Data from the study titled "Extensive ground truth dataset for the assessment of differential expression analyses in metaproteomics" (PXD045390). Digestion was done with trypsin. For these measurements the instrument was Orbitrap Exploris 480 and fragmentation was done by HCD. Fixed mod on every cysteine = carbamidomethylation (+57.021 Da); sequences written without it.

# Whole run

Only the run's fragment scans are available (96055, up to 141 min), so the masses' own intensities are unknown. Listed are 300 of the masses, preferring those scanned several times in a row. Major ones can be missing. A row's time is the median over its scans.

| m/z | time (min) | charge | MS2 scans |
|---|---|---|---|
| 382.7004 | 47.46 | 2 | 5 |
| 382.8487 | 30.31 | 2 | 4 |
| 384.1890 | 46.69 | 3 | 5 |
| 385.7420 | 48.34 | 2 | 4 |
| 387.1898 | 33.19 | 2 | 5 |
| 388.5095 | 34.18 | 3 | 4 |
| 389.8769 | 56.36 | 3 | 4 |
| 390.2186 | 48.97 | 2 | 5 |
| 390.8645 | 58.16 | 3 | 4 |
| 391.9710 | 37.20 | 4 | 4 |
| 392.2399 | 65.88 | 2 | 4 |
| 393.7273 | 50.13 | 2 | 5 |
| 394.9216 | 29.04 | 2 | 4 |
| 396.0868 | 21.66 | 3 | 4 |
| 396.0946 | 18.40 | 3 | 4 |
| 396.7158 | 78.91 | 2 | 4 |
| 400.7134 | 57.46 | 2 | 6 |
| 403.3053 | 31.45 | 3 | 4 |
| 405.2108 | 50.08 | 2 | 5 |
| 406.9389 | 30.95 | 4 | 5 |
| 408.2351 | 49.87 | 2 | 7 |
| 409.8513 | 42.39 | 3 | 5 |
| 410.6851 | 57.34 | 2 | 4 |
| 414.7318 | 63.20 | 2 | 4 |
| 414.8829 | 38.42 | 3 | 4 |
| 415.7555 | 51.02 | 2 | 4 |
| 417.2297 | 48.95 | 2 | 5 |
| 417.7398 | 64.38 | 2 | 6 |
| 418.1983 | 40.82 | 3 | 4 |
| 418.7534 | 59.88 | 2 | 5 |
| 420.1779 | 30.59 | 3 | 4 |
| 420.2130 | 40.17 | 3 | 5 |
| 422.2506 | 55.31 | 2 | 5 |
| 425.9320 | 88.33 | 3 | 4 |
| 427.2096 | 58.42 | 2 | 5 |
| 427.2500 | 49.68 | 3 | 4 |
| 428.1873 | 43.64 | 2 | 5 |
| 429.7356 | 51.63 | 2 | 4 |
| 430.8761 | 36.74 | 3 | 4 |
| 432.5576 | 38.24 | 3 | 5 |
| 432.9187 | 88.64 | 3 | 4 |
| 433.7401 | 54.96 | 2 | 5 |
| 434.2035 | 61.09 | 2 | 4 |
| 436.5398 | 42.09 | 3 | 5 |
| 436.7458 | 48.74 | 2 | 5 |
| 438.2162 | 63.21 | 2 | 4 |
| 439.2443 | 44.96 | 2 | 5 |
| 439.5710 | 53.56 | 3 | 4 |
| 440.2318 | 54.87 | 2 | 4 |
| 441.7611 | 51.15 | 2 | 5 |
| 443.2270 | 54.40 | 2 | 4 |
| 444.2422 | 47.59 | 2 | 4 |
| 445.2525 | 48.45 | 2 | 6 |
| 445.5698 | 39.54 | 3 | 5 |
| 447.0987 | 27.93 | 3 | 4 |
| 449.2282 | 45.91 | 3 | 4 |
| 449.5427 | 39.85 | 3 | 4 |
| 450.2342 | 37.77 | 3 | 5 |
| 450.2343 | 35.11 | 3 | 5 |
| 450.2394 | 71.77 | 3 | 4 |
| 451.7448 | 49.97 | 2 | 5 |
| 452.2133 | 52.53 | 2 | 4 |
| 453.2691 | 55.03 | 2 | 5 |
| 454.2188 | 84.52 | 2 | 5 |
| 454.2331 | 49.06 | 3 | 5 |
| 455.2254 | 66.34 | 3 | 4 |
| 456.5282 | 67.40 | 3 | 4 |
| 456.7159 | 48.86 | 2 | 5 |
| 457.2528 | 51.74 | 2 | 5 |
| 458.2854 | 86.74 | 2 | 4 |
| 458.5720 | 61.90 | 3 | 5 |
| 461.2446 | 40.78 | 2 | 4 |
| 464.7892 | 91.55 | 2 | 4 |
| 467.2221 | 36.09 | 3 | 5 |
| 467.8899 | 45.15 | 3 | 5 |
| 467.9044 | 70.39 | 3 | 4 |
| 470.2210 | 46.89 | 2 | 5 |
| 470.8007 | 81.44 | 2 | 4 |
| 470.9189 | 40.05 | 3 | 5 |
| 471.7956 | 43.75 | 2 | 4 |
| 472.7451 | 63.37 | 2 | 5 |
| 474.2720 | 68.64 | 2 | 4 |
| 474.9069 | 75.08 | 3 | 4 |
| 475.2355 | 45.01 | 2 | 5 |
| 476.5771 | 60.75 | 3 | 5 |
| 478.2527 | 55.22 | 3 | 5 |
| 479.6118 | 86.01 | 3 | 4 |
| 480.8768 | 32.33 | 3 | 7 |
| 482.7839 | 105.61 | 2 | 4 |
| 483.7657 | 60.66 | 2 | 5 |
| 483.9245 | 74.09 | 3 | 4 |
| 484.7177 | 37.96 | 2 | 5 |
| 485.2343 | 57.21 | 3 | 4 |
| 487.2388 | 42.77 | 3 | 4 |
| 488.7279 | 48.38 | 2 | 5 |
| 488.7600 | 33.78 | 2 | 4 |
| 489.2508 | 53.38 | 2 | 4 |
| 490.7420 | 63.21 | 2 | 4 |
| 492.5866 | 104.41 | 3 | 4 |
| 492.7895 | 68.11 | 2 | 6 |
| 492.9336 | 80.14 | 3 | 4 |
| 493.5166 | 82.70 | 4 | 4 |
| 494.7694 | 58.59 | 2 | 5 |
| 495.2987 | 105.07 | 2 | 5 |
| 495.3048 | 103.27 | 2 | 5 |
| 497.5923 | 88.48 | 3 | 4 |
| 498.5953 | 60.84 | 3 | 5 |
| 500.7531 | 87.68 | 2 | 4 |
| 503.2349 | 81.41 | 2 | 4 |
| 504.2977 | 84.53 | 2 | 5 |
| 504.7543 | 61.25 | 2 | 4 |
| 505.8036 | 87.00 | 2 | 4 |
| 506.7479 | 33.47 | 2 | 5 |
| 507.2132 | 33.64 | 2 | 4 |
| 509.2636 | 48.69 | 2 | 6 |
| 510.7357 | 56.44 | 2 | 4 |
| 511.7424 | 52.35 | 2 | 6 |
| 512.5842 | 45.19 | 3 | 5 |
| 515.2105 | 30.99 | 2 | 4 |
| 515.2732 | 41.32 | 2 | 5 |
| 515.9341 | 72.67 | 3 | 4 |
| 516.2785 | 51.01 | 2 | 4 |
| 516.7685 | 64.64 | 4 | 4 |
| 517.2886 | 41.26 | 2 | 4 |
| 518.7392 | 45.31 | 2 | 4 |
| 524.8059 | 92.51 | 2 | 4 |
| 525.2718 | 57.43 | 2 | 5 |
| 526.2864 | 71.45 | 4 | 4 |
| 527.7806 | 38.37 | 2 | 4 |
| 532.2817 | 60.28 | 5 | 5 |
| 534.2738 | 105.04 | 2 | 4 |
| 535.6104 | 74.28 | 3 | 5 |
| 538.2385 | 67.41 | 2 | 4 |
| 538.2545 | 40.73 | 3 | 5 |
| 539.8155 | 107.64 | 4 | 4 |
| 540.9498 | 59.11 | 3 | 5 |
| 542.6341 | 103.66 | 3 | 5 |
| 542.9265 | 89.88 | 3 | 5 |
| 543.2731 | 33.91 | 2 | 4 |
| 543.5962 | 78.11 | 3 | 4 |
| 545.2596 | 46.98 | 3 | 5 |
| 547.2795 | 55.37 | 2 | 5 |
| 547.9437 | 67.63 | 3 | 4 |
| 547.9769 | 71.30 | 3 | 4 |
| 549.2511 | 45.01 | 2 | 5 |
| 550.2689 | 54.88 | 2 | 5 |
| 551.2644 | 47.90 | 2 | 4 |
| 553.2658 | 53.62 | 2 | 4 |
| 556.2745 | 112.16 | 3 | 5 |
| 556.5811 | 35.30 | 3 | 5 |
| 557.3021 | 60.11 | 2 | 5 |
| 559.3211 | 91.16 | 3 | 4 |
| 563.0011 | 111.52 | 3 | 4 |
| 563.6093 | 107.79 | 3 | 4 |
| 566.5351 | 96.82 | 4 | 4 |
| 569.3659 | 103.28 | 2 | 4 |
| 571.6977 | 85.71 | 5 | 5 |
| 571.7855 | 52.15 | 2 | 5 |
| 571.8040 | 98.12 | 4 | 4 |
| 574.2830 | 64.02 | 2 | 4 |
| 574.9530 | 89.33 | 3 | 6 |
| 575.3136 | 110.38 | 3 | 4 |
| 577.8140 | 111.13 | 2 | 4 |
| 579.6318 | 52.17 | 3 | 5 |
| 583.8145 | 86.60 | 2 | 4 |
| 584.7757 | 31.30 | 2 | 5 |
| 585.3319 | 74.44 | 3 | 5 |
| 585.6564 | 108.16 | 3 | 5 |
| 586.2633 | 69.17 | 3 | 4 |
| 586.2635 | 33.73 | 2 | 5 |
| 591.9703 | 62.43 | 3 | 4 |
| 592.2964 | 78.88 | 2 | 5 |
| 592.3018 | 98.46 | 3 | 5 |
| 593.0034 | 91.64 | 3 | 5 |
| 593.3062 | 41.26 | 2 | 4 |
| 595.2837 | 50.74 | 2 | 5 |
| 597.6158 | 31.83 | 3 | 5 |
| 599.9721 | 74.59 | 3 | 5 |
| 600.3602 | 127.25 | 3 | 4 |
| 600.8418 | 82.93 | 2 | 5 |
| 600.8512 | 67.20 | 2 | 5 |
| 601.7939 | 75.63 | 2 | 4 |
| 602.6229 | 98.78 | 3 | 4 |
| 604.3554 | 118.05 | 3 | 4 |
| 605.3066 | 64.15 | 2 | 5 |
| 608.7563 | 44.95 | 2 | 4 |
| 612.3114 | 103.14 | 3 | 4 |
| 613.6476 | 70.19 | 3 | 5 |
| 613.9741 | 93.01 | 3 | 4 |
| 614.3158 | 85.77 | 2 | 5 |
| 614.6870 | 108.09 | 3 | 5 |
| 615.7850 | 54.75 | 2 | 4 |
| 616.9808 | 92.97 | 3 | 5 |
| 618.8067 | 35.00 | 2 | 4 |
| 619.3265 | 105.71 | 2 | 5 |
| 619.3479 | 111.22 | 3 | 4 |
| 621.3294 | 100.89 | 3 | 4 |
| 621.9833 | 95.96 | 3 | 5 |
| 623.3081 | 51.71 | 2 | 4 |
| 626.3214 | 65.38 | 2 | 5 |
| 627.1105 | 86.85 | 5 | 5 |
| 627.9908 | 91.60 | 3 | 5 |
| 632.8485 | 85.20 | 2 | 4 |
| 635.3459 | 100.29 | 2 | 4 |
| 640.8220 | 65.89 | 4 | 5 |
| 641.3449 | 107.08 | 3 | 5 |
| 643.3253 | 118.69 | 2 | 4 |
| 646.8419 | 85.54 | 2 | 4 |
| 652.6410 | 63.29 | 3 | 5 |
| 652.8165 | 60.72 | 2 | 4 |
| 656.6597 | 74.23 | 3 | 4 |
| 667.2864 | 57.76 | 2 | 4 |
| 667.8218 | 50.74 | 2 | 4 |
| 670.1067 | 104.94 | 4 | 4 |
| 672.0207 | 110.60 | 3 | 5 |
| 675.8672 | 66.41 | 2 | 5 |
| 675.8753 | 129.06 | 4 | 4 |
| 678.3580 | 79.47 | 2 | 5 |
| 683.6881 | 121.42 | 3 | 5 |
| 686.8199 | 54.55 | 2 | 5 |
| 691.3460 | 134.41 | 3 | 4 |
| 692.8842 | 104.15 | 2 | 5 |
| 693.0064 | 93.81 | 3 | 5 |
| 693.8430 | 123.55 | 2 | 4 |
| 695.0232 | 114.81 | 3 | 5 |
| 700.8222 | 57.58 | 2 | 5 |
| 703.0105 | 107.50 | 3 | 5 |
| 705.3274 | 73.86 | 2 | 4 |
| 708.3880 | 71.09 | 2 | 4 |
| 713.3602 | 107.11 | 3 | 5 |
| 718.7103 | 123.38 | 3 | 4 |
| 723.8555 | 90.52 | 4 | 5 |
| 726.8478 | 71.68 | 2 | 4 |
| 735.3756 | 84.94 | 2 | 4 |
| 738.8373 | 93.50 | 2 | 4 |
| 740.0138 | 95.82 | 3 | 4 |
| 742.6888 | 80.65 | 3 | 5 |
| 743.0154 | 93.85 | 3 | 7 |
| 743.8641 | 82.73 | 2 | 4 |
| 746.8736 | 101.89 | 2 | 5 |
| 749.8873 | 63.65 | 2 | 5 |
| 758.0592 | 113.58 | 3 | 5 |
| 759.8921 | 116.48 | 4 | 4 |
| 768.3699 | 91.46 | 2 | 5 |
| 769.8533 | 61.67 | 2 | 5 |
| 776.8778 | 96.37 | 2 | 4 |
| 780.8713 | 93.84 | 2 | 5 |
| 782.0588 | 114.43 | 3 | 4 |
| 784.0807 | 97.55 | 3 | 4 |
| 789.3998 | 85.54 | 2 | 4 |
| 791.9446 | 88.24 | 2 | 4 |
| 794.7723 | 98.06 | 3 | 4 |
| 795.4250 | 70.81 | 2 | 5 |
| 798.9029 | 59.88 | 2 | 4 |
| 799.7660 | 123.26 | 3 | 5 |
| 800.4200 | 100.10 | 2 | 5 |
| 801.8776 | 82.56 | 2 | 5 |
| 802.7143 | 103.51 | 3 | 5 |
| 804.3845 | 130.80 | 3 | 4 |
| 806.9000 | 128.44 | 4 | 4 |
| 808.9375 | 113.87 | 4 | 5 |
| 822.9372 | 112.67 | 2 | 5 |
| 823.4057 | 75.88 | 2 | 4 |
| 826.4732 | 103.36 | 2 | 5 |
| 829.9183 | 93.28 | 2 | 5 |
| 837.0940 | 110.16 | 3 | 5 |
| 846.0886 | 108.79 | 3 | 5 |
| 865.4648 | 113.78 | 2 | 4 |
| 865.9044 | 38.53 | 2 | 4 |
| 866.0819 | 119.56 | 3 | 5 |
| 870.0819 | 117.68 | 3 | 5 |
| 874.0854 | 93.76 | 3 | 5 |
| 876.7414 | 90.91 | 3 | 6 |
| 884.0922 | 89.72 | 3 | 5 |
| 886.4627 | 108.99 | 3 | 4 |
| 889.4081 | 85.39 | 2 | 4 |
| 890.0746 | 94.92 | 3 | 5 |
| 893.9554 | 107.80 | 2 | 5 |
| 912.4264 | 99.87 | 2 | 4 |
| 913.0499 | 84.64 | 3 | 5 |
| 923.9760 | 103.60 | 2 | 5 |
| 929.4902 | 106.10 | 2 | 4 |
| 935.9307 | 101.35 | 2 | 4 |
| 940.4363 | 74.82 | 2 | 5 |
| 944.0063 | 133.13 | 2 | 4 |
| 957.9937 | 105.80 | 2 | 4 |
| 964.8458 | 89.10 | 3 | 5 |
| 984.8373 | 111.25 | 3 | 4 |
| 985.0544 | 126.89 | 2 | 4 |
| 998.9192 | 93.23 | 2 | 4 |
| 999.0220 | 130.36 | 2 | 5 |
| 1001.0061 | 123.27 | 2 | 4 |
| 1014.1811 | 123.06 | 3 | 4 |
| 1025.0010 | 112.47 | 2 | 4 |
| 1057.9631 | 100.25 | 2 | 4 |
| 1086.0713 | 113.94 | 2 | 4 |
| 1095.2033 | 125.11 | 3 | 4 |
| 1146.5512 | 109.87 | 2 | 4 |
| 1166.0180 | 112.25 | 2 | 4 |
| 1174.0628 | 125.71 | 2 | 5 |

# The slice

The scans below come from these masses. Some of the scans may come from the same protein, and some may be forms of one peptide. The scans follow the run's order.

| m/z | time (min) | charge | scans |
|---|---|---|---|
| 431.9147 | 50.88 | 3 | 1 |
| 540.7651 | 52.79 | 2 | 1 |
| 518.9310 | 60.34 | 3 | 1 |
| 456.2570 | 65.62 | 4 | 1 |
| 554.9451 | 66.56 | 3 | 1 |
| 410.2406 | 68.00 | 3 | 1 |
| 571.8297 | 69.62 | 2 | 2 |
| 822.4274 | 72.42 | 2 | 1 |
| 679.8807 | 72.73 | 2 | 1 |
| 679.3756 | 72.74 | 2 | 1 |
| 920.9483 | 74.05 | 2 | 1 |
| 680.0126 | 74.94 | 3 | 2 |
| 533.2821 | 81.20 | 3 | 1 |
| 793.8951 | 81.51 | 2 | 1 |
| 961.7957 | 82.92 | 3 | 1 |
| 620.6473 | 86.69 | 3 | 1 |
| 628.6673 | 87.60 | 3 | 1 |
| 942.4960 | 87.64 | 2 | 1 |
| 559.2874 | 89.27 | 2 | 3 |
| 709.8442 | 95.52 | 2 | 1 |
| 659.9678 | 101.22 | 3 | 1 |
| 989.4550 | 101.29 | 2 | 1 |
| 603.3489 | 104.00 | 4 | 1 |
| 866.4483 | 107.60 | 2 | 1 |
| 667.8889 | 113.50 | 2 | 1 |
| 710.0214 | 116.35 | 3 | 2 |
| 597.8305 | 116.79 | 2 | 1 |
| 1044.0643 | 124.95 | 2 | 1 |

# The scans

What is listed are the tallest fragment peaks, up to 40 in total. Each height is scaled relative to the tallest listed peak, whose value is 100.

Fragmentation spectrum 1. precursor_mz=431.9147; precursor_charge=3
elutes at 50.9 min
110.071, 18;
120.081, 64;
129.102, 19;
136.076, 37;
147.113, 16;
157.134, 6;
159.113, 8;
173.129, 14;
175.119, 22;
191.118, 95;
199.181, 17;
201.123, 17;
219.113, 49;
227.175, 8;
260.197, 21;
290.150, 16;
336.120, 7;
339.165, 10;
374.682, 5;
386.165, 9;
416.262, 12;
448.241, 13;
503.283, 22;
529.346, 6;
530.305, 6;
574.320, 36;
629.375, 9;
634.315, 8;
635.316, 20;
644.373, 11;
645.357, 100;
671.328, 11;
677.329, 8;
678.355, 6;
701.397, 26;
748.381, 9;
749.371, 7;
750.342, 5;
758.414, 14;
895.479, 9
Assignments: 175.119 [y1] | 416.262 [y4] | 530.305 [y5] | 629.375 [y6] | 758.414 [y7] | 895.479 [y8] | 448.241 [y8(2+)] | 201.123 [b2] | 173.129 [a2] | 110.071 [Imm-H]
Sequences that fit:
  VTVVHEVNGIAR - 0.99
From: Two component assimilatory nitrate reductase regulator response regulatory protein (nasT, Q1MHS4, Rhizobium johnstonii)
Further peaks fit a co-eluting peptide: AFAAGADLK [z=2] - 147.113 [y1] | 219.113 [b2] | 260.197 [y2] | 290.150 [b3] | 503.283 [y5] | 574.320 [y6] | 645.357 [y7]

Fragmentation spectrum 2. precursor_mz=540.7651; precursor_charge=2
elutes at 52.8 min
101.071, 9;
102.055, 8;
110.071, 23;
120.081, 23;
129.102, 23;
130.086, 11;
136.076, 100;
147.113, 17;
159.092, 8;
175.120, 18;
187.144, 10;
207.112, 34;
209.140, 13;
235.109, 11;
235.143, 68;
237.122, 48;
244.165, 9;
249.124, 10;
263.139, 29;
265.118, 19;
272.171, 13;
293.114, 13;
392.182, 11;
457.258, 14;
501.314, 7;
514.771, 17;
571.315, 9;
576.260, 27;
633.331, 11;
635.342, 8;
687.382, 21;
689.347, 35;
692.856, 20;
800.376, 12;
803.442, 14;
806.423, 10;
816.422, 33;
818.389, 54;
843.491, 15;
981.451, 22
Assignments: 147.113 [y1] | 576.260 [y6] | 689.347 [y7] | 818.389 [y8] | 981.451 [y9] | 263.139 [b2] | 392.182 [b3] | 129.102 [y1-18] | 130.086 [y1-17] | 800.376 [y8-18] | 235.143 [a2] | 265.118 [int(YE-28)] | 293.114 [int(YE)] | 102.055 [Imm-E] | 136.076 [Imm-Y]
Sequences that fit:
  VYELGDEAGK - 0.99
From: L-threonate dehydrogenase (pRL120616, Q1M3J8, Rhizobium johnstonii)

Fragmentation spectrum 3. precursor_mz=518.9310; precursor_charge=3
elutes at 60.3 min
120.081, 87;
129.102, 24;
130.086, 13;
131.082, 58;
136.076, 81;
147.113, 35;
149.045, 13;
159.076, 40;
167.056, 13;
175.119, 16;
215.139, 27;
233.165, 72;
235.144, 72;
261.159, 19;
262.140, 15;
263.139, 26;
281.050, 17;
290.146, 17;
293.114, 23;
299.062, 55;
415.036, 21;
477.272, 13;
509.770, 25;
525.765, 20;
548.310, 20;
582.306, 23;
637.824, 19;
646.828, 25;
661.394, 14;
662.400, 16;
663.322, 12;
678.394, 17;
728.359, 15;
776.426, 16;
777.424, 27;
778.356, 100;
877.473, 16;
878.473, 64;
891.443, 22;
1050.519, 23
Against scan 2, the neutral mass is about 474.26 Da heavier. Shared peaks include scan 2's b2 and y1. Moved by the same mass: that scan's y6 to 1050.519 (y11 here).
Assignments: 147.113 [y1] | 678.394 [y7] | 878.473 [y9] | 1050.519 [y11] | 525.765 [y11(2+)] | 582.306 [y12(2+)] | 646.828 [y13(2+)] | 728.359 [y14(2+)] | 263.139 [b2] | 129.102 [y1-18] | 130.086 [y1-17] | 637.824 [y13-18(2+)] | 235.144 [a2] | 293.114 [int(YE)] | 120.081 [Imm-F] | 136.076 [Imm-Y]
Sequences that fit:
  VYELGDEAGKGAAFK - 0.99
From: L-threonate dehydrogenase (pRL120616, Q1M3J8, Rhizobium johnstonii)

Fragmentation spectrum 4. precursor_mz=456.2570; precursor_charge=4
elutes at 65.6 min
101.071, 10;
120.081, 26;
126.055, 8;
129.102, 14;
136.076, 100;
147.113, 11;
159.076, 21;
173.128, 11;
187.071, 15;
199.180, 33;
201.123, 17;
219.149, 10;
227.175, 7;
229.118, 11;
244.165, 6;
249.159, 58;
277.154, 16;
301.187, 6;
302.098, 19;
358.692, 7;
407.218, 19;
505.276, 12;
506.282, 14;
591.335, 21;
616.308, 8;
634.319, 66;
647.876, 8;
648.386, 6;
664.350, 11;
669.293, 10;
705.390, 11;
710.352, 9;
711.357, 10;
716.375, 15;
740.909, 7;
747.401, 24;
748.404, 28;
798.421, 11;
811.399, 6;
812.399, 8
Assignments: 147.113 [y1] | 506.282 [y9(2+)] | 591.335 [y11(2+)] | 647.876 [y12(2+)] | 705.390 [y13(2+)] | 740.909 [y14(2+)] | 798.421 [y15(2+)] | 227.175 [b2] | 129.102 [y1-18] | 201.123 [y2-17] | 301.187 [y3-18] | 199.180 [a2] | 302.098 [int(DAD)] | 101.071 [Imm-Q]
Sequences that fit:
  IIDADLGLGKEHIQTAK - 0.90
From: Transmembrane teichuronic acid biosynthesis protein (RL4591, Q1MAG4, Rhizobium johnstonii)

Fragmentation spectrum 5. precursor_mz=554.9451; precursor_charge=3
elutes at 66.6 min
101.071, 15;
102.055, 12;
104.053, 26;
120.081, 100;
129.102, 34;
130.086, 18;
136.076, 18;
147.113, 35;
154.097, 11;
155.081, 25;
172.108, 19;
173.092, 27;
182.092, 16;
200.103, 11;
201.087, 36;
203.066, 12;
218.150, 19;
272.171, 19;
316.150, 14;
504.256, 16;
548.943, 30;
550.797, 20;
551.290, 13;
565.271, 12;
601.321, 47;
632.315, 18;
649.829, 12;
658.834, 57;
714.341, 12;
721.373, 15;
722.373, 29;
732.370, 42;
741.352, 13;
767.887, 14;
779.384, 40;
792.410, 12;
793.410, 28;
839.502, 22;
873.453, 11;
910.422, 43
Assignments: 147.113 [y1] | 218.150 [y2] | 873.453 [y9] | 550.797 [y11(2+)] | 601.321 [y12(2+)] | 658.834 [y13(2+)] | 732.370 [y14(2+)] | 767.887 [y15(2+)] | 200.103 [b2] | 129.102 [y1-18] | 130.086 [y1-17] | 649.829 [y13-18(2+)] | 182.092 [b2-18] | 714.341 [b14-18(2+)] | 101.071 [a1] | 172.108 [a2] | 548.943 [parent-18(3+)] | 155.081 [int(PG)] | 173.092 [int(TA)] | 104.053 [Imm-M] | 120.081 [Imm-F]
Sequences that fit:
  QAFDTARPGLDAMAAK - 0.99
From: L-threonate dehydrogenase (pRL120616, Q1M3J8, Rhizobium johnstonii)
Further peaks fit a co-eluting peptide: AEMFQGNWK [z=2] - 201.087 [b2] | 504.256 [y4] | 632.315 [y5] | 779.384 [y6] | 910.422 [y7]

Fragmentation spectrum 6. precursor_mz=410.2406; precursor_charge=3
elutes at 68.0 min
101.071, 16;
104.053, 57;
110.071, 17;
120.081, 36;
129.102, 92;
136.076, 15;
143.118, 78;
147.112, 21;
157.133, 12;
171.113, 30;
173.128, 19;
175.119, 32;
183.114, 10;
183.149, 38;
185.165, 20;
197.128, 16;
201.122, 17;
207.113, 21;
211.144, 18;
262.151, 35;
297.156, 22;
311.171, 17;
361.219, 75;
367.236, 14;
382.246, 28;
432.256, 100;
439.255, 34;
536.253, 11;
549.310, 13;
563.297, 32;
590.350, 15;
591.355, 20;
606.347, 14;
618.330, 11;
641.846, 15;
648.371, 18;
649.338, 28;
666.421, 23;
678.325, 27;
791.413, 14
Assignments: 175.119 [y1] | 262.151 [y2] | 361.219 [y3] | 432.256 [y4] | 563.297 [y5] | 678.325 [y6] | 791.413 [y7] | 666.421 [b6] | 211.144 [b2-17] | 439.255 [int(PILD)] | 104.053 [Imm-M]
Sequences that fit:
  VKPILDMAVSR - 0.99
From: Two component assimilatory nitrate reductase regulator response regulatory protein (nasT, Q1MHS4, Rhizobium johnstonii)

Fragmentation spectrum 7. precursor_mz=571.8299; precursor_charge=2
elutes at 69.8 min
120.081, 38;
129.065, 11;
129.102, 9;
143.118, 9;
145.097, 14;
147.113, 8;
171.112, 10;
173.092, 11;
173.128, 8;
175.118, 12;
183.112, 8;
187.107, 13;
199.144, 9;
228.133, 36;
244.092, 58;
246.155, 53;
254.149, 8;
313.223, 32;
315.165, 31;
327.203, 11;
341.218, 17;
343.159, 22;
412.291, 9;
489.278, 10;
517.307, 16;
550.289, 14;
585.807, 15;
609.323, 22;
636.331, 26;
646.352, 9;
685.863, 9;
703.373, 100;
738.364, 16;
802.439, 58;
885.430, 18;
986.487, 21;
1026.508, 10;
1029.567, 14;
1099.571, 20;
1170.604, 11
Assignments: 175.118 [y1] | 517.307 [y5] | 646.352 [y6] | 703.373 [y7] | 802.439 [y8] | 1029.567 [y11] | 171.112 [b2] | 228.133 [b3] | 341.218 [b4] | 315.165 [y6-17(2+)] | 143.118 [a2] | 313.223 [a4] | 244.092 [int(GEG)] | 327.203 [int(GGLV)] | 343.159 [int(VGEG)]
Sequences that fit:
  LGGLVGEGSVVR - 0.99
From: Cytochrome c-type biogenesis protein CcmE (ccmE, Q1MJC8, Rhizobium johnstonii)

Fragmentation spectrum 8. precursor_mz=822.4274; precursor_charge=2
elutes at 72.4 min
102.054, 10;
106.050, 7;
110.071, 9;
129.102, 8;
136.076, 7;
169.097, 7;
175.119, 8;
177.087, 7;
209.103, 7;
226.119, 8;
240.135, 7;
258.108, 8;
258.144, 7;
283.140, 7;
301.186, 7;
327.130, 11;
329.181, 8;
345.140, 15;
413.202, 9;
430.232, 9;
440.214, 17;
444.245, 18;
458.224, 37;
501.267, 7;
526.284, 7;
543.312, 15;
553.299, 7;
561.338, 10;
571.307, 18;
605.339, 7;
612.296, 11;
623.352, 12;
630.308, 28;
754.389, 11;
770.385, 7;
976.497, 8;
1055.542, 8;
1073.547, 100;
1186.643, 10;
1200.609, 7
Assignments: 444.245 [y4] | 976.497 [y9] | 1073.547 [y10] | 258.144 [b3] | 329.181 [b4] | 458.224 [b5] | 571.307 [b6] | 1200.609 [b12] | 1055.542 [y10-18] | 240.135 [b3-18] | 440.214 [b5-18] | 553.299 [b6-18] | 301.186 [a4] | 430.232 [a5] | 543.312 [a6] | 226.119 [int(PQ)] | 258.108 [int(GAE)] | 345.140 [int(SGAE)] | 501.267 [int(PSSTK)] | 630.308 [int(PSSTKE)] | 102.054 [Imm-E]
Sequences that fit:
  LSGAELPSSTKEPQSL - 0.90
From: L-threonate dehydrogenase (pRL120616, Q1M3J8, Rhizobium johnstonii)

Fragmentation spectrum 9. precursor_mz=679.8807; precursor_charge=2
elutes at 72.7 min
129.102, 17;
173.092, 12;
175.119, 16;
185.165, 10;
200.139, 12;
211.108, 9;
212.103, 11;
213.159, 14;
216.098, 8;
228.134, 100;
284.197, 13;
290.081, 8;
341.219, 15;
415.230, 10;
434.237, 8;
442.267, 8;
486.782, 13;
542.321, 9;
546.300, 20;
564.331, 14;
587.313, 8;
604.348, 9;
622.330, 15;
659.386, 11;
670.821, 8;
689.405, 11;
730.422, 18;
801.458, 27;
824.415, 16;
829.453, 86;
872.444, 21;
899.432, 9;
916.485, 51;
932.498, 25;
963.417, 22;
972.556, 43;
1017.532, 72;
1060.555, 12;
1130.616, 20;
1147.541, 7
Assignments: 175.119 [y1] | 434.237 [y4] | 829.453 [y8] | 415.230 [y8(2+)] | 916.485 [y9] | 1017.532 [y10] | 1130.616 [y11] | 228.134 [b2] | 341.219 [b3] | 442.267 [b4] | 587.313 [y6-17] | 211.108 [b2-17] | 200.139 [a2] | 173.092 [int(AT)]
Sequences that fit:
  LNITSPQGLATSR at M+1 - 0.99
From: Transmembrane teichuronic acid biosynthesis protein (RL4591, Q1MAG4, Rhizobium johnstonii)

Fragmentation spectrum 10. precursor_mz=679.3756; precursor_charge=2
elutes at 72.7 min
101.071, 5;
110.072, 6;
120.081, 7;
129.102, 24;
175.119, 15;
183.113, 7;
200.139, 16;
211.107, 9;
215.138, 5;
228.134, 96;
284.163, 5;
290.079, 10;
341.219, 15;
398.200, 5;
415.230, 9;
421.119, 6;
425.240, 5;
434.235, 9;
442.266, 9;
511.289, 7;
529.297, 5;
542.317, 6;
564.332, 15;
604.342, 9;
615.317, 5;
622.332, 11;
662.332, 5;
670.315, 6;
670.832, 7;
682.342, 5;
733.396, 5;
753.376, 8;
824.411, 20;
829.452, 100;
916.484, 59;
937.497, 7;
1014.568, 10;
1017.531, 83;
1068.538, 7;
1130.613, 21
Assignments: 175.119 [y1] | 434.235 [y4] | 604.342 [y6] | 829.452 [y8] | 415.230 [y8(2+)] | 916.484 [y9] | 1017.531 [y10] | 1130.613 [y11] | 228.134 [b2] | 341.219 [b3] | 442.266 [b4] | 529.297 [b5] | 211.107 [b2-17] | 425.240 [b4-17] | 511.289 [b5-18] | 200.139 [a2] | 215.138 [int(IT)] | 101.071 [Imm-Q]
Sequences that fit:
  LNITSPQGLATSR - 0.99
From: Transmembrane teichuronic acid biosynthesis protein (RL4591, Q1MAG4, Rhizobium johnstonii)

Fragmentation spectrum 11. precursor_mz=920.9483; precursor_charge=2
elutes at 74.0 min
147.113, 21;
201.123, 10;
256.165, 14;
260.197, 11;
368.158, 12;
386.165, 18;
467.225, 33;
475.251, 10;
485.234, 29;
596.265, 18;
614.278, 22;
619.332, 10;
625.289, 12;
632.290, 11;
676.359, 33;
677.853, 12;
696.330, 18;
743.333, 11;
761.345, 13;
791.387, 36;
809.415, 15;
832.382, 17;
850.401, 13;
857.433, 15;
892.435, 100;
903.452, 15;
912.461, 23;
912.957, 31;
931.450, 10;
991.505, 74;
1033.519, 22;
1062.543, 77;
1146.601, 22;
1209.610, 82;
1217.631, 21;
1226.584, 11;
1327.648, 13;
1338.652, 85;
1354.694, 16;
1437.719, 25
Assignments: 147.113 [y1] | 676.359 [y7] | 791.387 [y8] | 892.435 [y9] | 991.505 [y10] | 1062.543 [y11] | 1209.610 [y12] | 1338.652 [y13] | 1437.719 [y14] | 632.290 [b7] | 850.401 [b9] | 386.165 [b5-18] | 485.234 [b6-18] | 614.278 [b7-18] | 761.345 [b8-18] | 832.382 [b9-18] | 931.450 [b10-18] | 201.123 [int(TV)]
Sequences that fit:
  GTGSTVEFAVTDGSTNAVK - 0.99
From: Cytochrome c-type biogenesis protein CcmE (ccmE, Q1MJC8, Rhizobium johnstonii)

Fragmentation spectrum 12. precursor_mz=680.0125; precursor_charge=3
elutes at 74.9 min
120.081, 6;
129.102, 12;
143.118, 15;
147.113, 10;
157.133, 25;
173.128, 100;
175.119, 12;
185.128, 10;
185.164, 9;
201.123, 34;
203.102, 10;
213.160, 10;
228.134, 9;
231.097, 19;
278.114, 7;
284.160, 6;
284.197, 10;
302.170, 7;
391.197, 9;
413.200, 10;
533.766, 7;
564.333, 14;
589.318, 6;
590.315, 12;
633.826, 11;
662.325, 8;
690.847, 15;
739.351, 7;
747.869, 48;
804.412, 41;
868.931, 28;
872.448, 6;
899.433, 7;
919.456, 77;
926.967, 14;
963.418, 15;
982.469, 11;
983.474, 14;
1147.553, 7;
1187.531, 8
Assignments: 175.119 [y1] | 533.766 [y9(2+)] | 590.315 [y10(2+)] | 633.826 [y11(2+)] | 690.847 [y12(2+)] | 747.869 [y13(2+)] | 804.412 [y14(2+)] | 868.931 [y15(2+)] | 919.456 [y16(2+)] | 201.123 [b2] | 302.170 [b3] | 739.351 [y13-17(2+)] | 284.160 [b3-18] | 413.200 [b4-18] | 173.128 [a2] | 203.102 [int(TE-28)] | 228.134 [int(LN)] | 231.097 [int(TE)] | 120.081 [Imm-F]
Sequences that fit:
  SITELNNSISTESFRPSR - 0.99
From: Transferase involved in acidic exopolysaccharide biosynthesis (pssA, Q1MCT8, Rhizobium johnstonii)

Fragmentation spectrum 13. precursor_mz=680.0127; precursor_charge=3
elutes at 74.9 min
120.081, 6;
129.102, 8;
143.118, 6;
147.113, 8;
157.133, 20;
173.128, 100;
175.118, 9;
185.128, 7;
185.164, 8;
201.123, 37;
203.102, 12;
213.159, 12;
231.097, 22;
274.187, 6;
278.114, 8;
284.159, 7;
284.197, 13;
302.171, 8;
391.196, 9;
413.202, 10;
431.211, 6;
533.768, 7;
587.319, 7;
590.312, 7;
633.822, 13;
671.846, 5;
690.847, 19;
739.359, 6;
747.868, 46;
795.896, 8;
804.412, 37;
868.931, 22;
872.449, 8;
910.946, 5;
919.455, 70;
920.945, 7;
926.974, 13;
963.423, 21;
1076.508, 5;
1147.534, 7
Same precursor as scan 12 and at about the same time. Shared peaks include scan 12's y9(2+), y10(2+), y11(2+), y12(2+), y13(2+), y14(2+), y15(2+) and y16(2+).
Assignments: 175.118 [y1] | 533.768 [y9(2+)] | 590.312 [y10(2+)] | 633.822 [y11(2+)] | 690.847 [y12(2+)] | 747.868 [y13(2+)] | 804.412 [y14(2+)] | 868.931 [y15(2+)] | 919.455 [y16(2+)] | 201.123 [b2] | 302.171 [b3] | 431.211 [b4] | 739.359 [y13-17(2+)] | 795.896 [y14-17(2+)] | 910.946 [y16-17(2+)] | 284.159 [b3-18] | 413.202 [b4-18] | 173.128 [a2] | 203.102 [int(TE-28)] | 231.097 [int(TE)] | 120.081 [Imm-F]
Sequences that fit:
  SITELNNSISTESFRPSR - 0.99
From: Transferase involved in acidic exopolysaccharide biosynthesis (pssA, Q1MCT8, Rhizobium johnstonii)

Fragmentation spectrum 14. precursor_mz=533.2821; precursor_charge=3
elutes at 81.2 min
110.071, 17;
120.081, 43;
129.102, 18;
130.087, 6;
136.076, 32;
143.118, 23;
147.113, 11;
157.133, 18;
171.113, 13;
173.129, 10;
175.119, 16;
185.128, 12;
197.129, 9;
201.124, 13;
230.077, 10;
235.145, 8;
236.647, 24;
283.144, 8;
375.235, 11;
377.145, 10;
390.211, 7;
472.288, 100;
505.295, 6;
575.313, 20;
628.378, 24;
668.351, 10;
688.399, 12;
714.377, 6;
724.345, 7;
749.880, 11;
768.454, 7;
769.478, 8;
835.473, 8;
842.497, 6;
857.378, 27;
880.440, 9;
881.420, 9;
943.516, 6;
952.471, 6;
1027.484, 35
Assignments: 175.119 [y1] | 375.235 [y3] | 472.288 [y4] | 236.647 [y4(2+)] | 628.378 [y6] | 943.516 [y9] | 749.880 [y14(2+)] | 171.113 [b2] | 857.378 [b8] | 1027.484 [b10] | 724.345 [b7-18] | 143.118 [a2] | 173.129 [int(SL-28)] | 197.129 [int(VP)] | 201.124 [int(SL)] | 110.071 [Imm-H] | 120.081 [Imm-F]
Sequences that fit:
  VAAEHFSDIGVPSLR - 0.99
From: Transmembrane teichuronic acid biosynthesis protein (RL4591, Q1MAG4, Rhizobium johnstonii)

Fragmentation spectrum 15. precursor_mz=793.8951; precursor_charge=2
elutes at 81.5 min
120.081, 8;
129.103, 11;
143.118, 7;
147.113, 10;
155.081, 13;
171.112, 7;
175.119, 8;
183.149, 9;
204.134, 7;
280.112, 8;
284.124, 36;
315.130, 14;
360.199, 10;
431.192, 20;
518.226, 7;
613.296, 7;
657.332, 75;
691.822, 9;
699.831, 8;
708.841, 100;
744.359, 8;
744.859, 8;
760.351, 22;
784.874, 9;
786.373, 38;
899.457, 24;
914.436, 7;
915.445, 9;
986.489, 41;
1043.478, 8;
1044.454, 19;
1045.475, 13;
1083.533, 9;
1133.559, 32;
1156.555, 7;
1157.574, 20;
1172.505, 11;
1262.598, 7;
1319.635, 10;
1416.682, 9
Assignments: 175.119 [y1] | 360.199 [y4] | 657.332 [y7] | 786.373 [y8] | 899.457 [y9] | 986.489 [y10] | 1133.559 [y11] | 1262.598 [y12] | 1416.682 [y14] | 708.841 [y14(2+)] | 744.359 [y15(2+)] | 171.112 [b2] | 699.831 [y14-18(2+)] | 143.118 [a2] | 155.081 [int(PG)] | 284.124 [int(PGE)] | 315.130 [int(EGAG)] | 431.192 [int(PGEF)] | 518.226 [int(PGEFS)] | 120.081 [Imm-F] | 744.859 [y15(2+) M+1]
Sequences that fit:
  VAPGEFSLEPAEGAGR - 0.99
From: Transmembrane teichuronic acid biosynthesis protein (RL4591, Q1MAG4, Rhizobium johnstonii)

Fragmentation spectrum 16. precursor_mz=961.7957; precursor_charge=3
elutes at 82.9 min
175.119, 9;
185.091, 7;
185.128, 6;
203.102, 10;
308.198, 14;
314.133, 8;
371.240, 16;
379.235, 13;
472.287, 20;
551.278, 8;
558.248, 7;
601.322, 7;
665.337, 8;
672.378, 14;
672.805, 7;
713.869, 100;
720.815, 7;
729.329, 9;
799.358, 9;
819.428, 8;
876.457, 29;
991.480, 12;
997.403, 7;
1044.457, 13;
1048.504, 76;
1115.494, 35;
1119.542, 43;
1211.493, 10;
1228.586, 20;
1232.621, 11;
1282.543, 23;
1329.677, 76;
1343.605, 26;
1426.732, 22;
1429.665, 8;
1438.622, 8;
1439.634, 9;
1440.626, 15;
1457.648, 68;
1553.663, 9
Assignments: 175.119 [y1] | 371.240 [y3] | 472.287 [y4] | 819.428 [y7] | 876.457 [y8] | 991.480 [y9] | 1048.504 [y10] | 1119.542 [y11] | 1232.621 [y12] | 1329.677 [y13] | 665.337 [y13(2+)] | 1426.732 [y14] | 713.869 [y14(2+)] | 203.102 [b2] | 799.358 [b8] | 1044.457 [b11] | 1115.494 [b12] | 558.248 [b12(2+)] | 1228.586 [b13] | 1343.605 [b14] | 1457.648 [b15] | 729.329 [b15(2+)] | 185.091 [b2-18] | 314.133 [b3-18] | 1439.634 [b15-18] | 1440.626 [b15-17] | 720.815 [b15-17(2+)] | 185.128 [int(AI)] | 308.198 [int(PPL)] | 379.235 [int(PPLA)] | 551.278 [int(PPLAGD)]
Sequences that fit:
  TTETSAAHSSAAIDNPPLAGDGFAETPVR - 0.99
From: Transmembrane teichuronic acid biosynthesis protein (RL4591, Q1MAG4, Rhizobium johnstonii)

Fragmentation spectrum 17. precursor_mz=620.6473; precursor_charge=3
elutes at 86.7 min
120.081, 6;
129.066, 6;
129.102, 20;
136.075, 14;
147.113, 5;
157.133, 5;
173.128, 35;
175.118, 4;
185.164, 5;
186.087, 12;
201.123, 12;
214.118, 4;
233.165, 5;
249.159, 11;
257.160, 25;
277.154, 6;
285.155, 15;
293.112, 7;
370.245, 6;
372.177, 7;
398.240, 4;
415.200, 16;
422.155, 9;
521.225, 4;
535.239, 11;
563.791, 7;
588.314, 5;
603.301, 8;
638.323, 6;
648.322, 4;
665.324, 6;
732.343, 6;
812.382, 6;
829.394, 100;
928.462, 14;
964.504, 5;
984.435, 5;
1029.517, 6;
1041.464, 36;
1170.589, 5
Assignments: 175.118 [y1] | 603.301 [y4] | 732.343 [y5] | 829.394 [y6] | 415.200 [y6(2+)] | 928.462 [y7] | 1170.589 [y9] | 129.066 [b2] | 186.087 [b3] | 285.155 [b4] | 398.240 [b5] | 257.160 [a4] | 370.245 [a5] | 214.118 [int(GGV)] | 249.159 [int(LY-28)] | 277.154 [int(LY)] | 293.112 [int(YE)] | 372.177 [int(EEL)] | 422.155 [int(YEE)] | 535.239 [int(LYEE)] | 136.075 [Imm-Y]
Sequences that fit:
  AGGVLYEELVPEYHQR - 0.99
From: Transferase involved in acidic exopolysaccharide biosynthesis (pssA, Q1MCT8, Rhizobium johnstonii)

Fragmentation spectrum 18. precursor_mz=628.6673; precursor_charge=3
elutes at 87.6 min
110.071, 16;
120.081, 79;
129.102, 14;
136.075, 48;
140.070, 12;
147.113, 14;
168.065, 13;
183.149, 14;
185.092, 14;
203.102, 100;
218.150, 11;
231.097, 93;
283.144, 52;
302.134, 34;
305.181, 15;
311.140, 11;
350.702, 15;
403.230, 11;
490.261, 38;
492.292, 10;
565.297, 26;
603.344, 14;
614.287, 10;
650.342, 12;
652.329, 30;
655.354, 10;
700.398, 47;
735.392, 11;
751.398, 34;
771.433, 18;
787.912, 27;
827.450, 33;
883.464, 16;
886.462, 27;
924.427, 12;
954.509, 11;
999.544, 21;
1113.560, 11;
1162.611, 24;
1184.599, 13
Assignments: 147.113 [y1] | 218.150 [y2] | 403.230 [y5] | 490.261 [y6] | 603.344 [y7] | 700.398 [y8] | 350.702 [y8(2+)] | 771.433 [y9] | 886.462 [y10] | 999.544 [y11] | 1162.611 [y12] | 650.342 [y13(2+)] | 735.392 [y15(2+)] | 827.450 [y17(2+)] | 231.097 [b2] | 302.134 [b3] | 1113.560 [b10] | 1184.599 [b11] | 129.102 [y1-18] | 883.464 [y18-17(2+)] | 203.102 [a2] | 110.071 [Imm-H] | 136.075 [Imm-Y]
Sequences that fit:
  TEALGLHYLDAPISGGAAK - 0.99
From: L-threonate dehydrogenase (pRL120616, Q1M3J8, Rhizobium johnstonii)
Further peaks fit a co-eluting peptide: FYDLNRDPIVSPYTGK [z=3] - 305.181 [y3] | 311.140 [b2] | 565.297 [y5] | 652.329 [y6] | 751.398 [y7]

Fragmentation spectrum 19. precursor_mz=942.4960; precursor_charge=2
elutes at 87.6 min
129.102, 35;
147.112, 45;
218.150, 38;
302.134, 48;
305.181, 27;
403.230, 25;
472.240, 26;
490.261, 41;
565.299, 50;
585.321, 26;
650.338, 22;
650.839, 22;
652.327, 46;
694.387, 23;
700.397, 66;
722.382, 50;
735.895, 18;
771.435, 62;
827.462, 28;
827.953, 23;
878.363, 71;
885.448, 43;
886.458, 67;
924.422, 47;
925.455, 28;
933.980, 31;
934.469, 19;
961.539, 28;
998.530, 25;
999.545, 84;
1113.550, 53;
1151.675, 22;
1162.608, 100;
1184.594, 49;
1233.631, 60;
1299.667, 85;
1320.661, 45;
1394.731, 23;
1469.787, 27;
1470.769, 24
The same neutral mass as scan 18, at another charge and at about the same time. Recurring here: that scan's y5, y6, y8, y9, y10, y11, y12 and y13(2+).
Assignments: 147.112 [y1] | 218.150 [y2] | 403.230 [y5] | 490.261 [y6] | 700.397 [y8] | 771.435 [y9] | 886.458 [y10] | 999.545 [y11] | 1162.608 [y12] | 1299.667 [y13] | 650.338 [y13(2+)] | 302.134 [b3] | 472.240 [b5] | 585.321 [b6] | 722.382 [b7] | 885.448 [b8] | 998.530 [b9] | 1113.550 [b10] | 1184.594 [b11] | 1394.731 [b13] | 129.102 [y1-18] | 694.387 [a7] | 933.980 [parent-17(2+)] | 650.839 [y13(2+) M+1]
Sequences that fit:
  TEALGLHYLDAPISGGAAK - 0.99
From: L-threonate dehydrogenase (pRL120616, Q1M3J8, Rhizobium johnstonii)

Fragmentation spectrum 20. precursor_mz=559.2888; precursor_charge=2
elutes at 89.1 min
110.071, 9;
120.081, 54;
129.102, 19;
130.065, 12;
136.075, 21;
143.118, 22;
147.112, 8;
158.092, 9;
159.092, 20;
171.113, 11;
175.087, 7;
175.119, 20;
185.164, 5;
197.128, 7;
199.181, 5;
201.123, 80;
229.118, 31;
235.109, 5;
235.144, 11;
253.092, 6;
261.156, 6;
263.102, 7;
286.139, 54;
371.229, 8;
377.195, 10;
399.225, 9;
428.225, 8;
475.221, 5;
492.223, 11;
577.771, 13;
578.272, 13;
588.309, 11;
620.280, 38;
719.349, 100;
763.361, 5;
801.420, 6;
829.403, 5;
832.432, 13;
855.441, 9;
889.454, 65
Assignments: 175.119 [y1] | 377.195 [y3] | 492.223 [y4] | 620.280 [y5] | 719.349 [y6] | 832.432 [y7] | 889.454 [y8] | 229.118 [b2] | 286.139 [b3] | 399.225 [b4] | 158.092 [y1-17] | 201.123 [a2] | 371.229 [a4] | 143.118 [int(LG-28)] | 171.113 [int(LG)]
Sequences that fit:
  DLGIVQDMAR - 0.99
From: L-threonate dehydrogenase (pRL120616, Q1M3J8, Rhizobium johnstonii)

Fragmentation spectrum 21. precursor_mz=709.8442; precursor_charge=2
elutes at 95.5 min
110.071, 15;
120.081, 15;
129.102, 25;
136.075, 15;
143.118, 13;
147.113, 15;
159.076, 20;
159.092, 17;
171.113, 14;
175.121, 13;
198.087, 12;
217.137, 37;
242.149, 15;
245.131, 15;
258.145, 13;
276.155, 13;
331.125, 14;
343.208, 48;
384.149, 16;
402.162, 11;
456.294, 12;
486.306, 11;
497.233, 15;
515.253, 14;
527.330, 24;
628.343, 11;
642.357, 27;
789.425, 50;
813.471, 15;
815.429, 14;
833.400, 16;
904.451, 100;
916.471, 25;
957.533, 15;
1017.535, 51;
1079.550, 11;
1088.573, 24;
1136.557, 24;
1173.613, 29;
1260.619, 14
Assignments: 175.121 [y1] | 343.208 [y3] | 456.294 [y4] | 527.330 [y5] | 642.357 [y6] | 789.425 [y7] | 904.451 [y8] | 1017.535 [y9] | 1088.573 [y10] | 1260.619 [y12] | 159.076 [b2] | 331.125 [b4] | 402.162 [b5] | 198.087 [b3-18] | 384.149 [b5-18] | 497.233 [b6-18] | 120.081 [Imm-F]
Sequences that fit:
  GTGDALDFDALPAR - 0.90
From: Transmembrane teichuronic acid biosynthesis protein (RL4591, Q1MAG4, Rhizobium johnstonii)

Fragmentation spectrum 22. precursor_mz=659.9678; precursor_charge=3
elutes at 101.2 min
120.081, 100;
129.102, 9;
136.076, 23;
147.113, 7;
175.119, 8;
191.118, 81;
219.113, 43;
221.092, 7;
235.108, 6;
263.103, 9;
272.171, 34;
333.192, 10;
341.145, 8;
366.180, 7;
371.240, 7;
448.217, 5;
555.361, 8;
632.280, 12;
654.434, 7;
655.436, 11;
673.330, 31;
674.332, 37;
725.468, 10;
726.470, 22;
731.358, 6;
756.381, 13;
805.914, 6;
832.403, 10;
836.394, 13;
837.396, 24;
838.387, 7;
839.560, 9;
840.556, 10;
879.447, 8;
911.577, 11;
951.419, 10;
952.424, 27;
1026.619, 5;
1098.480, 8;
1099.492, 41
Assignments: 175.119 [y1] | 272.171 [y2] | 632.280 [y5] | 731.358 [y6] | 366.180 [y6(2+)] | 832.403 [y7]
Sequences that fit:
  TDLCDVSGVAQTVMNDPR - 0.90
From: Transferase involved in acidic exopolysaccharide biosynthesis (pssA, Q1MCT8, Rhizobium johnstonii)
Further peaks fit a co-eluting peptide: AFFDYPQDWK [z=2] - 147.113 [y1] | 219.113 [b2] | 333.192 [y2] | 448.217 [y3] | 673.330 [y5] | 836.394 [y6] | 951.419 [y7]

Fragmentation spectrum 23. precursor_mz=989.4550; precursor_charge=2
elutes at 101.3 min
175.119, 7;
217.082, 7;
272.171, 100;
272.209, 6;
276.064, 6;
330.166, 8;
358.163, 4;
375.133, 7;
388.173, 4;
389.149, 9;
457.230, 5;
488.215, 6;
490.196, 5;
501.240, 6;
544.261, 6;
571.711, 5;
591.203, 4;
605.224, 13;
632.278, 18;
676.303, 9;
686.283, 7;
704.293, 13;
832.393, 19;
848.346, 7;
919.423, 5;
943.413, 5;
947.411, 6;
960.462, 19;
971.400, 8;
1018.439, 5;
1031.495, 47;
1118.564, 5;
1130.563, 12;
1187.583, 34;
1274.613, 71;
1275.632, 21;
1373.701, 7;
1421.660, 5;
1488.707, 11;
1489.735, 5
Same neutral mass as scan 22, at another charge and at about the same time. Shared peaks include that scan's y1, y2, y5 and y7.
Assignments: 175.119 [y1] | 272.171 [y2] | 501.240 [y4] | 632.278 [y5] | 832.393 [y7] | 960.462 [y8] | 1031.495 [y9] | 1130.563 [y10] | 1187.583 [y11] | 1274.613 [y12] | 1488.707 [y14] | 217.082 [b2] | 330.166 [b3] | 490.196 [b4] | 605.224 [b5] | 704.293 [b6] | 848.346 [b8] | 947.411 [b9] | 1018.439 [b10] | 686.283 [b6-18] | 919.423 [a9] | 276.064 [int(CD)] | 375.133 [int(CDV)] | 389.149 [int(DLC)] | 488.215 [int(LCDV)]
Sequences that fit:
  TDLCDVSGVAQTVMNDPR - 0.99
From: Transferase involved in acidic exopolysaccharide biosynthesis (pssA, Q1MCT8, Rhizobium johnstonii)

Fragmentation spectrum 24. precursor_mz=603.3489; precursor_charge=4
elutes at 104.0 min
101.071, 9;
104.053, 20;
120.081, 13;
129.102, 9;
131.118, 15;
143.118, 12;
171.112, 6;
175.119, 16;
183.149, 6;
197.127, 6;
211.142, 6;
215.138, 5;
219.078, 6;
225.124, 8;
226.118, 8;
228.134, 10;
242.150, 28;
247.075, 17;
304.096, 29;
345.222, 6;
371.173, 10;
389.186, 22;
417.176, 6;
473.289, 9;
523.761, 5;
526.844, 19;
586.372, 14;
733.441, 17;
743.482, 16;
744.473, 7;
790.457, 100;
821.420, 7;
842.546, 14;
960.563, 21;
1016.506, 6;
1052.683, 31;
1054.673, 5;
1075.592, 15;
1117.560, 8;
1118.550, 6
Assignments: 175.119 [y1] | 743.482 [y6] | 842.546 [y7] | 1052.683 [y9] | 526.844 [y9(2+)] | 242.150 [b2] | 225.124 [b2-17] | 101.071 [Imm-Q]
Sequences that fit:
  IQTPVIHSDAPQAPLVDLVLKR - 0.60
From: Transferase involved in acidic exopolysaccharide biosynthesis (pssA, Q1MCT8, Rhizobium johnstonii), if the peptide is right
Further peaks fit a co-eluting peptide: MDGIGFLQAVR [z=2] - 247.075 [b2] | 304.096 [b3] | 345.222 [y3] | 790.457 [y7] | 960.563 [y9] | 1075.592 [y10]

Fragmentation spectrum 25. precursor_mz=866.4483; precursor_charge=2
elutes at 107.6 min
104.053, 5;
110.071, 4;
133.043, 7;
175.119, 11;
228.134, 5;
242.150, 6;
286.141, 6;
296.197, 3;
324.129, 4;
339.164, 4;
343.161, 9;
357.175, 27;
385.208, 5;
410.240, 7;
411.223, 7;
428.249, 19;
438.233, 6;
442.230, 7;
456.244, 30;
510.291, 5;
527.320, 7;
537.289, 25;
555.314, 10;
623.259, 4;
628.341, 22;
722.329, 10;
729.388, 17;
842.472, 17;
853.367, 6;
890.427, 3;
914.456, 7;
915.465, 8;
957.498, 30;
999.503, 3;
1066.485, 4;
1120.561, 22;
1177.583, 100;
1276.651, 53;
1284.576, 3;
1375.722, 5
Assignments: 175.119 [y1] | 628.341 [y6] | 729.388 [y7] | 842.472 [y8] | 957.498 [y9] | 1120.561 [y10] | 1177.583 [y11] | 1276.651 [y12] | 1375.722 [y13] | 242.150 [b3] | 357.175 [b4] | 456.244 [b5] | 555.314 [b6] | 890.427 [b9] | 339.164 [b4-18] | 438.233 [b5-18] | 428.249 [a5] | 527.320 [a6] | 286.141 [int(GLD)] | 385.208 [int(GLDV)]
Sequences that fit:
  AGLDVVGYDITPAAVDR - 0.99
From: L-threonate dehydrogenase (pRL120616, Q1M3J8, Rhizobium johnstonii)
Further peaks fit a co-eluting peptide: DAHPMAVMCGCVGALSAFYHDSTDITDPHQR [z=4] - 324.129 [b3] | 537.289 [y4] | 623.259 [b6] | 722.329 [b7] | 853.367 [b8] | 1284.576 [y11]

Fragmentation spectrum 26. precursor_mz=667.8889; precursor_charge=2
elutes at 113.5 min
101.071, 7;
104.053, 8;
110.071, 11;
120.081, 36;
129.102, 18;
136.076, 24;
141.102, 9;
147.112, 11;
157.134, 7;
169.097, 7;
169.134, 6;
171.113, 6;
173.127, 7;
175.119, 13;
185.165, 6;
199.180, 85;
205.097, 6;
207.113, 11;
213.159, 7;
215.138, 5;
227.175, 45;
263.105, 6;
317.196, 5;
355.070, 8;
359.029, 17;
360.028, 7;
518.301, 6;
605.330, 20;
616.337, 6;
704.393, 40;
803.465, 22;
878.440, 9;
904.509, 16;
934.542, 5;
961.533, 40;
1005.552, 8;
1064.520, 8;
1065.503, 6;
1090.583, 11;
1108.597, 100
Assignments: 175.119 [y1] | 605.330 [y5] | 704.393 [y6] | 803.465 [y7] | 904.509 [y8] | 961.533 [y9] | 1108.597 [y10] | 227.175 [b2] | 1090.583 [y10-18] | 199.180 [a2] | 205.097 [int(FG)] | 215.138 [int(LT)] | 120.081 [Imm-F]
Sequences that fit:
  IIFGTVVSELTR - 0.99
From: Transferase involved in acidic exopolysaccharide biosynthesis (pssA, Q1MCT8, Rhizobium johnstonii)

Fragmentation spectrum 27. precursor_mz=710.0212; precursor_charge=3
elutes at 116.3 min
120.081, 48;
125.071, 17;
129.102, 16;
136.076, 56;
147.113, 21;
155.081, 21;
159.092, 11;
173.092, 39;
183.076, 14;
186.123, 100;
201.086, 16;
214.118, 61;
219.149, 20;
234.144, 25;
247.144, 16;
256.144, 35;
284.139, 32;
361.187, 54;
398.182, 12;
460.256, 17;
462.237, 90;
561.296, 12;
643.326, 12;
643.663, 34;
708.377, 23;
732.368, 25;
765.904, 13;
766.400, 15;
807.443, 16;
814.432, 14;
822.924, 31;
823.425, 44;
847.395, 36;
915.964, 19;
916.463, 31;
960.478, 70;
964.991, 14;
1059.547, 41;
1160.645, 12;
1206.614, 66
Assignments: none
Sequences that fit: unassigned
Several fragments fit a peptide of similar m/z: NVFVLDGGLDGWK [z=2] - 147.113 [y1] | 214.118 [b2] | 361.187 [b3] | 460.256 [b4] | 732.368 [y7] | 847.395 [y8] | 960.478 [y9] | 1059.547 [y10] | 1206.614 [y11]

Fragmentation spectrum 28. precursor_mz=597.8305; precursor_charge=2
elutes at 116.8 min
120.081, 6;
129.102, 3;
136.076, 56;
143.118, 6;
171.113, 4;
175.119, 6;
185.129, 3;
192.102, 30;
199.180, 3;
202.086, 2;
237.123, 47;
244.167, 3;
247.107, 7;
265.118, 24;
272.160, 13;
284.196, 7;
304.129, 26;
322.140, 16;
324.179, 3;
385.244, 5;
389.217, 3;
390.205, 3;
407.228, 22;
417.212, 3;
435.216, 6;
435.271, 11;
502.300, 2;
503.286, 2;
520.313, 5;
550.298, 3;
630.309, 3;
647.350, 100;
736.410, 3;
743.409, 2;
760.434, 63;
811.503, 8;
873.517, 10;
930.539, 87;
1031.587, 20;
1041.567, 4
Assignments: 175.119 [y1] | 435.271 [y3] | 550.298 [y4] | 647.350 [y5] | 324.179 [y5(2+)] | 760.434 [y6] | 873.517 [y7] | 930.539 [y8] | 1031.587 [y9] | 265.118 [b2] | 322.140 [b3] | 743.409 [y6-17] | 247.107 [b2-18] | 304.129 [b3-18] | 417.212 [b4-18] | 237.123 [a2] | 143.118 [int(GI-28)] | 171.113 [int(GI)] | 272.160 [int(TGI)] | 284.196 [int(GIL)] | 385.244 [int(TGIL)] | 120.081 [Imm-F] | 136.076 [Imm-Y]
Sequences that fit:
  YTGILPDLFR - 0.99
From: Cytochrome c-type biogenesis protein CcmE (ccmE, Q1MJC8, Rhizobium johnstonii)

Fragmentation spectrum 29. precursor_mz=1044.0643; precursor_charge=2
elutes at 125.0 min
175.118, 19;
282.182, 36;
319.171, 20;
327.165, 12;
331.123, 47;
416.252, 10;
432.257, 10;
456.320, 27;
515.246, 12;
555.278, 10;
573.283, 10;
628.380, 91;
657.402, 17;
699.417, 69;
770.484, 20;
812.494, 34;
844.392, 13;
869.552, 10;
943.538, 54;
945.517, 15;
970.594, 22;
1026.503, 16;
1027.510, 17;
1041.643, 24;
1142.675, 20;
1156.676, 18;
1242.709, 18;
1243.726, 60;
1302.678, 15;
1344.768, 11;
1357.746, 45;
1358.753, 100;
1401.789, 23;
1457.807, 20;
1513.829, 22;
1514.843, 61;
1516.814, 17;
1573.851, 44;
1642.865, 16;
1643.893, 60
Assignments: 175.118 [y1] | 319.171 [y3] | 432.257 [y4] | 628.380 [y6] | 699.417 [y7] | 812.494 [y8] | 943.538 [y9] | 1242.709 [y12] | 1357.746 [y13] | 1513.829 [y15] | 1642.865 [y16] | 573.283 [b6] | 844.392 [b9] | 555.278 [b6-18] | 1026.503 [b11-18] | 282.182 [int(LAP)] | 1027.510 [b11-18 M+1] | 1358.753 [y13 M+1] | 1514.843 [y15 M+1]
Sequences that fit:
  VGSSIEGVDSLVMLAPVLSGR at M+1 - 0.99
From: Transmembrane teichuronic acid biosynthesis protein (RL4591, Q1MAG4, Rhizobium johnstonii)

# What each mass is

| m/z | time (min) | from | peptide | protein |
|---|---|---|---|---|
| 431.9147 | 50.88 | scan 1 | VTVVHEVNGIAR | nasT |
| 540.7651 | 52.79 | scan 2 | VYELGDEAGK | L-threonate dehydrogenase (Q1M3J8) |
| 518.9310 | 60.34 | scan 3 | VYELGDEAGKGAAFK | L-threonate dehydrogenase (Q1M3J8) |
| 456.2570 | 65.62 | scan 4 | IIDADLGLGKEHIQTAK | Transmembrane teichuronic acid biosynthesis protein (Q1MAG4) |
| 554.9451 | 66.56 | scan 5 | QAFDTARPGLDAMAAK | L-threonate dehydrogenase (Q1M3J8) |
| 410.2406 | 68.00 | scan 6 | VKPILDMAVSR | nasT |
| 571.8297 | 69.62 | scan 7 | LGGLVGEGSVVR | ccmE |
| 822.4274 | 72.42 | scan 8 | LSGAELPSSTKEPQSL | L-threonate dehydrogenase (Q1M3J8) |
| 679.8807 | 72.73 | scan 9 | LNITSPQGLATSR at M+1 | Transmembrane teichuronic acid biosynthesis protein (Q1MAG4) |
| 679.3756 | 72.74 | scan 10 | LNITSPQGLATSR | Transmembrane teichuronic acid biosynthesis protein (Q1MAG4) |
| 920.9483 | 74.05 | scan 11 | GTGSTVEFAVTDGSTNAVK | ccmE |
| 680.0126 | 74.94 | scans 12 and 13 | SITELNNSISTESFRPSR | pssA |
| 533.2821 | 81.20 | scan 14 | VAAEHFSDIGVPSLR | Transmembrane teichuronic acid biosynthesis protein (Q1MAG4) |
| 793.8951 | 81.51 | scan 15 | VAPGEFSLEPAEGAGR | Transmembrane teichuronic acid biosynthesis protein (Q1MAG4) |
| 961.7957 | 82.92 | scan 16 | TTETSAAHSSAAIDNPPLAGDGFAETPVR | Transmembrane teichuronic acid biosynthesis protein (Q1MAG4) |
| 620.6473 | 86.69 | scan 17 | AGGVLYEELVPEYHQR | pssA |
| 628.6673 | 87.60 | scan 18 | TEALGLHYLDAPISGGAAK | L-threonate dehydrogenase (Q1M3J8) |
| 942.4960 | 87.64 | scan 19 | TEALGLHYLDAPISGGAAK | L-threonate dehydrogenase (Q1M3J8) |
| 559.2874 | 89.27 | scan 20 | DLGIVQDMAR | L-threonate dehydrogenase (Q1M3J8) |
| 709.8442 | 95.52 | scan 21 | GTGDALDFDALPAR | Transmembrane teichuronic acid biosynthesis protein (Q1MAG4) |
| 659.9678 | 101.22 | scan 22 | TDLCDVSGVAQTVMNDPR | pssA |
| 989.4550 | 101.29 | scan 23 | TDLCDVSGVAQTVMNDPR | pssA |
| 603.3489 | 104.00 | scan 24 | IQTPVIHSDAPQAPLVDLVLKR (uncertain) | pssA, if the peptide is right |
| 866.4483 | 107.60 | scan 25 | AGLDVVGYDITPAAVDR | L-threonate dehydrogenase (Q1M3J8) |
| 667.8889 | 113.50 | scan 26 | IIFGTVVSELTR | pssA |
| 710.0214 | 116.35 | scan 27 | unassigned | - |
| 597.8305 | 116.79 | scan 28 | YTGILPDLFR | ccmE |
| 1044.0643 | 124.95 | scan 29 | VGSSIEGVDSLVMLAPVLSGR at M+1 | Transmembrane teichuronic acid biosynthesis protein (Q1MAG4) |

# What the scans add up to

- Scans 1 and 6: 2 peptides of Two component assimilatory nitrate reductase regulator response regulatory protein (nasT, Q1MHS4, Rhizobium johnstonii). These scans cover residues 37-48 and 117-127 of its 199 residues.
- Scans 2, 3, 5, 8, 18, 19, 20 and 25: 7 peptides of L-threonate dehydrogenase (pRL120616, Q1M3J8, Rhizobium johnstonii). These scans cover residues 33-49, 119-137, 152-182, 251-260 and 299-314 of its 314 residues.
- Scans 4, 9, 10, 14, 15, 16, 21 and 29: 7 peptides of Transmembrane teichuronic acid biosynthesis protein (RL4591, Q1MAG4, Rhizobium johnstonii). These scans cover residues 512-527, 575-589, 594-607, 646-666, 678-694, 713-725 and 787-815 of its 1103 residues.
- Scans 7, 11 and 28: 3 peptides of Cytochrome c-type biogenesis protein CcmE (ccmE, Q1MJC8, Rhizobium johnstonii). These scans cover residues 55-85 and 88-97 of its 175 residues.
- Scans 12, 13, 17, 22, 23 and 26: 4 peptides of Transferase involved in acidic exopolysaccharide biosynthesis (pssA, Q1MCT8, Rhizobium johnstonii). These scans cover residues 24-41, 127-144, 185-200 and 248-259 of its 263 residues. Scan 24 may belong here too.